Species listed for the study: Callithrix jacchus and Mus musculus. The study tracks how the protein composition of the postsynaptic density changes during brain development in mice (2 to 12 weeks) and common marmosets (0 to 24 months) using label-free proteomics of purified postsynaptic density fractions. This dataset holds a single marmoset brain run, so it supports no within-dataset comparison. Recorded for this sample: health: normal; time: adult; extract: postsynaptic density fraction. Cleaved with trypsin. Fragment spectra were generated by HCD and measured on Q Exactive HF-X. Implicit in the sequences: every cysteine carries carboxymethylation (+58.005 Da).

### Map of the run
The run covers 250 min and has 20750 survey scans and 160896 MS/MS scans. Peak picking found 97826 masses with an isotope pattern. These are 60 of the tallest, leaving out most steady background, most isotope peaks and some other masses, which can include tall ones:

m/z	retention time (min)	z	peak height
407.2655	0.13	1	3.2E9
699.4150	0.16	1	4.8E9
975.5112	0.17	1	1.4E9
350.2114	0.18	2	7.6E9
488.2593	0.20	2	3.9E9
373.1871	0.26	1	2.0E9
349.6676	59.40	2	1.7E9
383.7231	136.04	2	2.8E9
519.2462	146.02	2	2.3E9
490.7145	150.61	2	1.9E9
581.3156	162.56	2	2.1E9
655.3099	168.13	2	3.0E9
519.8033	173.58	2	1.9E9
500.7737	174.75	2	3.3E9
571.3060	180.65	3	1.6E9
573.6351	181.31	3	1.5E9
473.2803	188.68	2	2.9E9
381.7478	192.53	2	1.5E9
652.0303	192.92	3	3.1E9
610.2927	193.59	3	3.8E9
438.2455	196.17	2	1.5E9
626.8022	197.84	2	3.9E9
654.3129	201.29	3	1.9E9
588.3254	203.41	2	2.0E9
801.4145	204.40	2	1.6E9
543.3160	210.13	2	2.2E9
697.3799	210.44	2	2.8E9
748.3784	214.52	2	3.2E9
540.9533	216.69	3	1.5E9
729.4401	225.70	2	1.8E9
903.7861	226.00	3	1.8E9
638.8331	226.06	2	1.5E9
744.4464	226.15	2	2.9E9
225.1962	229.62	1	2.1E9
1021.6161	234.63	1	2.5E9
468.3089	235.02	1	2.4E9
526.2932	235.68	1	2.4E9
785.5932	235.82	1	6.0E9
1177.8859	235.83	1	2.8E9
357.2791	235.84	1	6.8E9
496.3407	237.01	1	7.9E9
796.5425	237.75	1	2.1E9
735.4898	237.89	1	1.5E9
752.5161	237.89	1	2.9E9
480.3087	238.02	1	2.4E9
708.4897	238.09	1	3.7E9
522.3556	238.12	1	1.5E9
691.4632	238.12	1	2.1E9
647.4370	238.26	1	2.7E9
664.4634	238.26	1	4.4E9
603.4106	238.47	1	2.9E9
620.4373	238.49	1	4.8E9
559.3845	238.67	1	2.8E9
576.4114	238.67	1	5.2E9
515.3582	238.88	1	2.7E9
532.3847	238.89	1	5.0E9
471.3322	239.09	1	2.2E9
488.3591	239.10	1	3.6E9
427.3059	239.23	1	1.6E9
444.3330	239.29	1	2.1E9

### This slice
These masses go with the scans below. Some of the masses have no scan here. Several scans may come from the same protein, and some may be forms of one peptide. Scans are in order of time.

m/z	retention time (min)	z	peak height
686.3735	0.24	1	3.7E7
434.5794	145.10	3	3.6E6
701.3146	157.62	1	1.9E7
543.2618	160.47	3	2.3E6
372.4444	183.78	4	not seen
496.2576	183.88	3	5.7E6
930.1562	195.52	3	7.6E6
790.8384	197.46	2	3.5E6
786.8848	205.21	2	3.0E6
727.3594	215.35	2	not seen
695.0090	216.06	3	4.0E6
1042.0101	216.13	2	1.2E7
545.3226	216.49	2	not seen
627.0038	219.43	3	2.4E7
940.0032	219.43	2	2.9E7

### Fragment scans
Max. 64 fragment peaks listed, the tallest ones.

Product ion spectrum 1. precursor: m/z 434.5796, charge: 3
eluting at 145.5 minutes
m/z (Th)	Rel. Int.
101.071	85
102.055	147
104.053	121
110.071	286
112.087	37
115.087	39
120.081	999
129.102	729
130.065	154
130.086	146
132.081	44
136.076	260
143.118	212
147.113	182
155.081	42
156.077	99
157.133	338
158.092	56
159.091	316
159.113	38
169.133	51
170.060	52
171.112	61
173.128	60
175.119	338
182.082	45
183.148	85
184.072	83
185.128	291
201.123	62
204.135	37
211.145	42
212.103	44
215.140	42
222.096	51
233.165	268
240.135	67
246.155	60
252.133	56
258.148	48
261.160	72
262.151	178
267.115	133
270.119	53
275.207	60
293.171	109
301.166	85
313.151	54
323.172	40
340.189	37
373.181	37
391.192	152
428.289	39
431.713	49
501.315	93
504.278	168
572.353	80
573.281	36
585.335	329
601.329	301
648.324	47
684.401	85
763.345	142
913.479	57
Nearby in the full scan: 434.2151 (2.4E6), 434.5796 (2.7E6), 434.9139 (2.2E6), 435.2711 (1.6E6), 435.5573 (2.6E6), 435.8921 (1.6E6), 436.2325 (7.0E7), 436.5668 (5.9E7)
Peptide call: FLKPNTPLESR
Confidence: 99%
Alternatives: none found
Fragment ions:
y1: 175.119
y2: 262.151
y3: 391.192
y4: 504.278
y5: 601.329
y5^2+: 301.166
y8: 913.479
b2: 261.160
y1-17: 158.092
y3-18: 373.181
a2: 233.165
int PNT: 313.151
int PLE: 340.189
Imm-E: 102.055
Imm-R-17: 112.087
Imm-F: 120.081

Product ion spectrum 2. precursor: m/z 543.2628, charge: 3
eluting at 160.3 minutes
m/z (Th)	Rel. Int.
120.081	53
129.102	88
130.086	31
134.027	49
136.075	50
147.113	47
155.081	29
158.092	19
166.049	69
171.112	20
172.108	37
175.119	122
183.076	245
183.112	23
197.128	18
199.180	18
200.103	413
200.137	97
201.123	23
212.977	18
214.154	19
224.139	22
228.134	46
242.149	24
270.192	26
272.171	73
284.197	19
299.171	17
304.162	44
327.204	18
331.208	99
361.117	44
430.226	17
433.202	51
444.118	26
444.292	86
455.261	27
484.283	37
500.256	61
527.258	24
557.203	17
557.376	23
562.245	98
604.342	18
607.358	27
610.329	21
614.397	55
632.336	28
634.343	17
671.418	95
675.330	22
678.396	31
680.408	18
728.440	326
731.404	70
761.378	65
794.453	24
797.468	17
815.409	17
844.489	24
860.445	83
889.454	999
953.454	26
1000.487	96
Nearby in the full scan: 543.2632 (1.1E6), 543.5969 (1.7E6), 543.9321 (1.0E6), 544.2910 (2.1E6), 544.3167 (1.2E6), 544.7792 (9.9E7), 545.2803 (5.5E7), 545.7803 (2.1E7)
Peptide call: IVHSGLACNIEEER
Confidence: 90%
Alternatives: none found
Fragment ions:
y1: 175.119
y2: 304.162
y3: 433.202
y4: 562.245
y5: 675.330
b6: 607.358
b7: 678.396
b9: 953.454
y1-17: 158.092

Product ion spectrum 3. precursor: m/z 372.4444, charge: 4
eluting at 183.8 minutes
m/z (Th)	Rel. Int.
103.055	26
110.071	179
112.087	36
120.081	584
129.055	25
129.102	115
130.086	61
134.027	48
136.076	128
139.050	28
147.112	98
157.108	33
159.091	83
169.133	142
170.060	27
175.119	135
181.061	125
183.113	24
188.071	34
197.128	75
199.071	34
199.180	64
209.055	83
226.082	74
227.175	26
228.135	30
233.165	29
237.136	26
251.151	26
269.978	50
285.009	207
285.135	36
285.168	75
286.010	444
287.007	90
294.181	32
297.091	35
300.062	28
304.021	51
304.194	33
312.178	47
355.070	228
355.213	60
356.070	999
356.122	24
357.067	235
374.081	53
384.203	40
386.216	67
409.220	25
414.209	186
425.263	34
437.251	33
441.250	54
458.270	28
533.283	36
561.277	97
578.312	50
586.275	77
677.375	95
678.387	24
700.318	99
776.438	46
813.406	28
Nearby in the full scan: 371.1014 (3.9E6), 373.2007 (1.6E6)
Peptide call: RQEFLLNCLHR
Confidence: 99%
Alternatives: none found
Fragment ions:
y1: 175.119
y2: 312.178
y3: 425.263
y4: 586.275
y5: 700.318
y6: 813.406
b2: 285.168
b3: 414.209
b4: 561.277
y1-18: 157.108
a3: 386.216
a4: 533.283
Imm-H: 110.071
Imm-R-17: 112.087
Imm-F: 120.081

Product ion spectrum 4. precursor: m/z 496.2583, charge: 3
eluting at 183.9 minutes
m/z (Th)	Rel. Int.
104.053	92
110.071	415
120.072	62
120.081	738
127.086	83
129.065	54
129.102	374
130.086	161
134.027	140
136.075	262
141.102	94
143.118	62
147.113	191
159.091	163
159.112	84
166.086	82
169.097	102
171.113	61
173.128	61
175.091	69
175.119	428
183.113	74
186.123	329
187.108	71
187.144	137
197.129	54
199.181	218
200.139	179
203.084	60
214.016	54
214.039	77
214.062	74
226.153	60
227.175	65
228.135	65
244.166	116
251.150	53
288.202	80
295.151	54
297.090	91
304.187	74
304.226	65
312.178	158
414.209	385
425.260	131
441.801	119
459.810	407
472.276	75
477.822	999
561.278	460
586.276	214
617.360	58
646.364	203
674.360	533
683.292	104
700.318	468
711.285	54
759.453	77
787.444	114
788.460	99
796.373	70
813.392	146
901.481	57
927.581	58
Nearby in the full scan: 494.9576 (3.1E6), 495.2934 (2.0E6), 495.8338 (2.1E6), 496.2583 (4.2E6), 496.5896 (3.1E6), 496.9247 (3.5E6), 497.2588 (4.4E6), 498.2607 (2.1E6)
Same neutral mass as scan 3, at another charge and at about the same time. The peaks in common include that scan's b3, b4, y1, y2, y3, y4 and y5.
Peptide call: RQEFLLNCLHR
Confidence: 99%
Alternatives: none found
Fragment ions:
y1: 175.119
y2: 312.178
y3: 425.260
y4: 586.276
y5: 700.318
b3: 414.209
b4: 561.278
b5: 674.360
b6: 787.444
b7: 901.481
y2-17: 295.151
y5-17: 683.292
y6-17: 796.373
a5: 646.364
a6: 759.453
int LL-28: 199.181
int LN-28: 200.139
int LL: 227.175
int LN: 228.135
int LH: 251.150
Imm-H: 110.071
Imm-F: 120.081

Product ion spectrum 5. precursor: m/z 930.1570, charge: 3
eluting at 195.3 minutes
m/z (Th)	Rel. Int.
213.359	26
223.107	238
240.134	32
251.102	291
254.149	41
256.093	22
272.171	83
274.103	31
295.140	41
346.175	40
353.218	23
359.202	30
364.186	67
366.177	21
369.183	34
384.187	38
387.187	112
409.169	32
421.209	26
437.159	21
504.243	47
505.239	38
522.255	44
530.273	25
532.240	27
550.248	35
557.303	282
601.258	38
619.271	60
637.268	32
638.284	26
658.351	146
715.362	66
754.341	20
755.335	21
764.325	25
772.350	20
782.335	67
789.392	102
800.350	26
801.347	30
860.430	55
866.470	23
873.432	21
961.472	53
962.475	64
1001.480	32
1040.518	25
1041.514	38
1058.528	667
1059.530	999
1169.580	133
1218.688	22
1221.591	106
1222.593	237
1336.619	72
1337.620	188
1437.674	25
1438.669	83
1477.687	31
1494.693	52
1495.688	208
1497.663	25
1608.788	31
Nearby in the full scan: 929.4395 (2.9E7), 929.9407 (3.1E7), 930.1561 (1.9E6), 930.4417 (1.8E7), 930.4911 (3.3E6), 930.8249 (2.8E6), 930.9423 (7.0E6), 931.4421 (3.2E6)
Peptide call: LASVPAGGAVAISAAPGSAAPAAGSAPAAAEEK
Confidence: 60%
Alternatives: none found
Fragment ions:
y7: 715.362
y9: 873.432
y11: 1001.480
y13: 1169.580
y3-18: 387.187
y14-18: 1222.593
y17-18: 1437.674
y17-17: 1438.669
y25-18^2+: 1059.530
b3-18: 254.149
b4-18: 353.218
b15-18: 1218.688
int AAP: 240.134
int PGSAA: 384.187

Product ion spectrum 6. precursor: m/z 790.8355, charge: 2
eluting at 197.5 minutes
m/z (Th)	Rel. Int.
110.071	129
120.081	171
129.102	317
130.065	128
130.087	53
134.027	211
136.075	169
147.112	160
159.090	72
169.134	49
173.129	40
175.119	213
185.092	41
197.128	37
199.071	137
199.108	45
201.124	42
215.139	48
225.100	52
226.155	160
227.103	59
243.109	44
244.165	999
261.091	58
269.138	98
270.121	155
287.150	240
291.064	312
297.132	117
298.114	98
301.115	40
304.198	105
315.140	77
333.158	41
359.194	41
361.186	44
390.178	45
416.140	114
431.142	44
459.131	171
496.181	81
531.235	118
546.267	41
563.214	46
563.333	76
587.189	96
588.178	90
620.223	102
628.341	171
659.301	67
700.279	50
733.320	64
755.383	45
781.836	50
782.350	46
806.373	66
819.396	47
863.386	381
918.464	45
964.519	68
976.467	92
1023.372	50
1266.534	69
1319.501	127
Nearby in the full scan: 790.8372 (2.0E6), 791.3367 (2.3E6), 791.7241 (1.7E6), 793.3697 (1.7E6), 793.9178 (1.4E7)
Peptide call: QWCEIGFQGDDPK
Confidence: 99%
Alternatives: none found
Fragment ions:
y1: 147.112
y2: 244.165
y3: 359.194
y5: 531.235
y6: 659.301
y7: 806.373
y8: 863.386
y9: 976.467
y11: 1266.534
b2: 315.140
y1-18: 129.102
y1-17: 130.087
y2-18: 226.155
b2-18: 297.132
b2-17: 298.114
b3-17: 459.131
b4-18: 587.189
b4-17: 588.178
b5-18: 700.279
b11-18: 1319.501
a2: 287.150
parent-18^2+: 781.836
int CE: 291.064
int QGD: 301.115
int GFQ: 333.158
int GFQG: 390.178
int QGDD: 416.140
Imm-F: 120.081
Imm-W: 159.090

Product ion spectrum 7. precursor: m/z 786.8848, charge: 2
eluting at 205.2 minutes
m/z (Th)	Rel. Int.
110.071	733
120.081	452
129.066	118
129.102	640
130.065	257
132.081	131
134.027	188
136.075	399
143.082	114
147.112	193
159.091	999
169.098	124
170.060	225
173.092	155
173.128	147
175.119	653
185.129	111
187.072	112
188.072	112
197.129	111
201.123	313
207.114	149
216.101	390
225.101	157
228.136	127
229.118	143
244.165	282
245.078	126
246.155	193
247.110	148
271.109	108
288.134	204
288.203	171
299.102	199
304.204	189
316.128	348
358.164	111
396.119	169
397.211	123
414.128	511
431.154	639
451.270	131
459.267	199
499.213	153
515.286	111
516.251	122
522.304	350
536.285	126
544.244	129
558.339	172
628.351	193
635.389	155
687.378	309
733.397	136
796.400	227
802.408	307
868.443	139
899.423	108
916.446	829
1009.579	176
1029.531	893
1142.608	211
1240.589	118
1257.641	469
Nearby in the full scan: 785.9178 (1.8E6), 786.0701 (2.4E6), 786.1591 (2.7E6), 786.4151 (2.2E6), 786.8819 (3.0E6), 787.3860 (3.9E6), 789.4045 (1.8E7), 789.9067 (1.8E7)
Peptide call: WEDILNDEVNVAR
Confidence: 99%
Alternatives: none found
Fragment ions:
y1: 175.119
y2: 246.155
y4: 459.267
y5: 558.339
y6: 687.378
y7: 802.408
y8: 916.446
y9: 1029.531
y10: 1142.608
y11: 1257.641
b2: 316.128
b3: 431.154
b4: 544.244
y8-17: 899.423
a2: 288.134
int DI-28: 201.123
int LN: 228.136
int DI: 229.118
int ED: 245.078
Imm-W: 159.091

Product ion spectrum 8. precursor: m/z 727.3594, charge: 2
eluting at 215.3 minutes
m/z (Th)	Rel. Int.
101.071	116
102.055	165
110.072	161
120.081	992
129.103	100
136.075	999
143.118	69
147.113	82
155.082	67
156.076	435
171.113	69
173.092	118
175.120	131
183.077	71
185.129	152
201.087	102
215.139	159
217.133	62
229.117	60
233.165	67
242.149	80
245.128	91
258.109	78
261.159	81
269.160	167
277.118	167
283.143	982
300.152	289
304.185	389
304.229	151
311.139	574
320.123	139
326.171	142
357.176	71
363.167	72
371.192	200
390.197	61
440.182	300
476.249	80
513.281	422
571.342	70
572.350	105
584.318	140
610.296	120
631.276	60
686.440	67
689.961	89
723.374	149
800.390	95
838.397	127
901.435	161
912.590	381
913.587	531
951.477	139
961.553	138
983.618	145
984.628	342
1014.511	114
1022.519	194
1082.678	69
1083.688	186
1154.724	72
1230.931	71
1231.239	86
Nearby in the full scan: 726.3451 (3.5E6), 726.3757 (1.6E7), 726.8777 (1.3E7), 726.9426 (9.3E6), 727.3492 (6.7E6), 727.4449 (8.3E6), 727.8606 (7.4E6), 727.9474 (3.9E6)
Peptide call: no confident match

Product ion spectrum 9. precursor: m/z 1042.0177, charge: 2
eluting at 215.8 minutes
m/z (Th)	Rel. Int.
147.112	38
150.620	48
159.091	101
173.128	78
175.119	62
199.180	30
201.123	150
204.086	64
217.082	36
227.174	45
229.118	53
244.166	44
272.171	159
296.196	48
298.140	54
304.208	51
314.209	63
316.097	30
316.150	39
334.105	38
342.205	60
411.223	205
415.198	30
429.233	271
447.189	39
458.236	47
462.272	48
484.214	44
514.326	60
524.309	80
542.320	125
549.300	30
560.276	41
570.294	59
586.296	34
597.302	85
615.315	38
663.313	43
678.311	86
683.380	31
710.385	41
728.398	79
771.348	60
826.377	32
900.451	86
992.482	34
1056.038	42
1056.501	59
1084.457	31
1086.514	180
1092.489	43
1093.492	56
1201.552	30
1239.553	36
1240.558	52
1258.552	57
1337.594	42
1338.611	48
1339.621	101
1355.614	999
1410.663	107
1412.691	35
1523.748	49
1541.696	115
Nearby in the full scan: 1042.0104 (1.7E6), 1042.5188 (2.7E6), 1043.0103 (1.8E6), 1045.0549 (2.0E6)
Peptide call: MDSLLIAGQINTYCQNIK
Confidence: 90%
Alternatives: none found
Fragment ions:
y1: 147.112
y5: 663.313
y6: 826.377
y11: 1339.621
y12: 1410.663
y13: 1523.748
b3: 334.105
b4: 447.189
b5: 560.276
b3-18: 316.097

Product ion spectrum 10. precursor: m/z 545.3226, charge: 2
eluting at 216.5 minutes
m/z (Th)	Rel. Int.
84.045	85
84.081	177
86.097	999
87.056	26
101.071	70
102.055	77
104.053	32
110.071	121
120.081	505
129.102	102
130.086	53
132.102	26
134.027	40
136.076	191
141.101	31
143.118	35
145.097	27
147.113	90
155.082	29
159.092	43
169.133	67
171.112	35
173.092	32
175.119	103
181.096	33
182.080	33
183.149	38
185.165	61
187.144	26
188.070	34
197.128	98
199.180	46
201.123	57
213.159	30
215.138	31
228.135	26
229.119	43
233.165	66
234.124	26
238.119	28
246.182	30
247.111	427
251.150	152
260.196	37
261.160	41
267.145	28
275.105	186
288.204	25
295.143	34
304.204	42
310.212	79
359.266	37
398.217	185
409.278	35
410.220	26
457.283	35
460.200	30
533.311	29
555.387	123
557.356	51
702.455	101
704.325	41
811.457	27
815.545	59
Peptide call: CLIFPVIVK
Confidence: 99%
Alternatives: none found
Fragment ions:
y1: 147.113
y2: 246.182
y3: 359.266
y5: 555.387
y6: 702.455
y7: 815.545
b2: 275.105
y1-18: 129.102
y1-17: 130.086
a1: 134.027
a2: 247.111
int PV-28: 169.133
int VI-28: 185.165
int PV: 197.128
int VI: 213.159
int IF-28: 233.165
int IF: 261.160
int PVI: 310.212
int PVIV: 409.278
int IFPV: 457.283
Imm-K-17: 84.081
Imm-L/I: 86.097
Imm-F: 120.081

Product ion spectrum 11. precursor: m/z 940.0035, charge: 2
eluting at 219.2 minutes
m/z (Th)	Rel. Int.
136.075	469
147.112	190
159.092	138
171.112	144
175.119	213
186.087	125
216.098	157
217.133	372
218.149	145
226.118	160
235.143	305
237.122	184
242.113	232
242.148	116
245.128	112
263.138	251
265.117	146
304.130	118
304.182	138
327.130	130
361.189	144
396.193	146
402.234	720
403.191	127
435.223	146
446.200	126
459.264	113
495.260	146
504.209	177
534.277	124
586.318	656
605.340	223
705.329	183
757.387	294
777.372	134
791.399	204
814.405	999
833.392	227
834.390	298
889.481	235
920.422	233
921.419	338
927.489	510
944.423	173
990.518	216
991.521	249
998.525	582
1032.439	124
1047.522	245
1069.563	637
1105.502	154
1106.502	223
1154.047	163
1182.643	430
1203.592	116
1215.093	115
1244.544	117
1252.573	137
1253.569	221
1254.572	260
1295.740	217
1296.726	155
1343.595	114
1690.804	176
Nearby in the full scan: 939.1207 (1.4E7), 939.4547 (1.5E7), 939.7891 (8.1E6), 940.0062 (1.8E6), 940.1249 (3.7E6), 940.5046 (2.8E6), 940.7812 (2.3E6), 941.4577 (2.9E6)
Peptide call: YVASYLLAALGGNPSPSAK
Confidence: 99%
Alternatives: none found
Fragment ions:
y1: 147.112
y2: 218.149
y4: 402.234
y6: 586.318
y8: 757.387
y9: 814.405
y10: 927.489
y11: 998.525
y12: 1069.563
y13: 1182.643
y14: 1295.740
b2: 263.138
b2-18: 245.128
a2: 235.143
int VA: 171.112
int ALG: 242.148
int ASYL: 435.223
Imm-Y: 136.075

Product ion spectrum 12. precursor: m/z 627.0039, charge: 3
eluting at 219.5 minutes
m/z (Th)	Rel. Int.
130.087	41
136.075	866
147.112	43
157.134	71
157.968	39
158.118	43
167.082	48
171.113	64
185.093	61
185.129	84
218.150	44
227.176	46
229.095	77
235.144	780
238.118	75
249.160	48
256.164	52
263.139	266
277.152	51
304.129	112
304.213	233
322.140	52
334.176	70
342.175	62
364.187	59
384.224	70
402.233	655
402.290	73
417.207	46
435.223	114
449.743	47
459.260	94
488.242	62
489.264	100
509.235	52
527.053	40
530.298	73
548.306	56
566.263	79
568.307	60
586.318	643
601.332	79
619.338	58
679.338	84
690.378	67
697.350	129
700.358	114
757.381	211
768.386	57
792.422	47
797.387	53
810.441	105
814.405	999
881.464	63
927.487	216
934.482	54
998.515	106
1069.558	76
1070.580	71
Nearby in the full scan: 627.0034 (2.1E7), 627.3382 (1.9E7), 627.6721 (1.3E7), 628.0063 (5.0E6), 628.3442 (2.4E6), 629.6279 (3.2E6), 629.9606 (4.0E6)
Same neutral mass as scan 11, at another charge and at about the same time. Shared peaks include scan 11's y2, y4, y6, y8, y9, y10, y11 and y12.
Peptide call: YVASYLLAALGGNPSPSAK
Confidence: 99%
Alternatives: none found
Fragment ions:
y1: 147.112
y2: 218.150
y4: 402.233
y5: 489.264
y6: 586.318
y7: 700.358
y8: 757.381
y9: 814.405
y10: 927.487
y11: 998.515
y12: 1069.558
b2: 263.139
b3: 334.176
b6: 697.350
b7: 810.441
b8: 881.464
y1-17: 130.087
y4-18: 384.224
y6-18: 568.307
y7-17^2+: 342.175
y9-17: 797.387
b5-18: 566.263
b6-18: 679.338
b7-18: 792.422
a2: 235.144
int LA-28: 157.134
int PS-18: 167.082
int VA: 171.113
int PS: 185.093
int LA: 185.129
int LL: 227.176
int GGN: 229.095
int YL-28: 249.160
int LAA: 256.164
int YL: 277.152
int ASY-18: 304.129
int ASY: 322.140
int SYL: 364.187
int ASYL: 435.223
Imm-Y: 136.075

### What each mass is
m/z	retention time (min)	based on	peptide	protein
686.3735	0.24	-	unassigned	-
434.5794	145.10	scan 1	FLKPNTPLESR	ELMOD1
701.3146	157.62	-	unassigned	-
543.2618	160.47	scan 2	IVHSGLACNIEEER	Mdga2
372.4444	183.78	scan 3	RQEFLLNCLHR	RALBP1
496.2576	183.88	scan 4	RQEFLLNCLHR	RALBP1
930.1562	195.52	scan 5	LASVPAGGAVAISAAPGSAAPAAGSAPAAAEEK (uncertain)	RPLP2, if the peptide is right
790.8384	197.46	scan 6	QWCEIGFQGDDPK	ELMOD1
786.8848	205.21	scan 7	WEDILNDEVNVAR	CRTAC1
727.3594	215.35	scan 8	unassigned	-
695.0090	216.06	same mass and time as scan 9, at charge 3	MDSLLIAGQINTYCQNIK	EIF3H
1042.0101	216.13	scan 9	MDSLLIAGQINTYCQNIK	EIF3H
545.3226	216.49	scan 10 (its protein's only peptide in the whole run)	CLIFPVIVK	Membrane insertase YidC/Oxa/ALB C-terminal domain-containing protein (F7DSR4) (rests on one peptide)
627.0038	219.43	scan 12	YVASYLLAALGGNPSPSAK	RPLP2
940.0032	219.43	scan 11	YVASYLLAALGGNPSPSAK	RPLP2

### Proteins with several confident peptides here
- Scans 1 and 6: 2 peptides of ELMO domain containing 1 (ELMOD1, F7HGY0). These scans cover residues 170-180 and 184-196 of its 352 residues.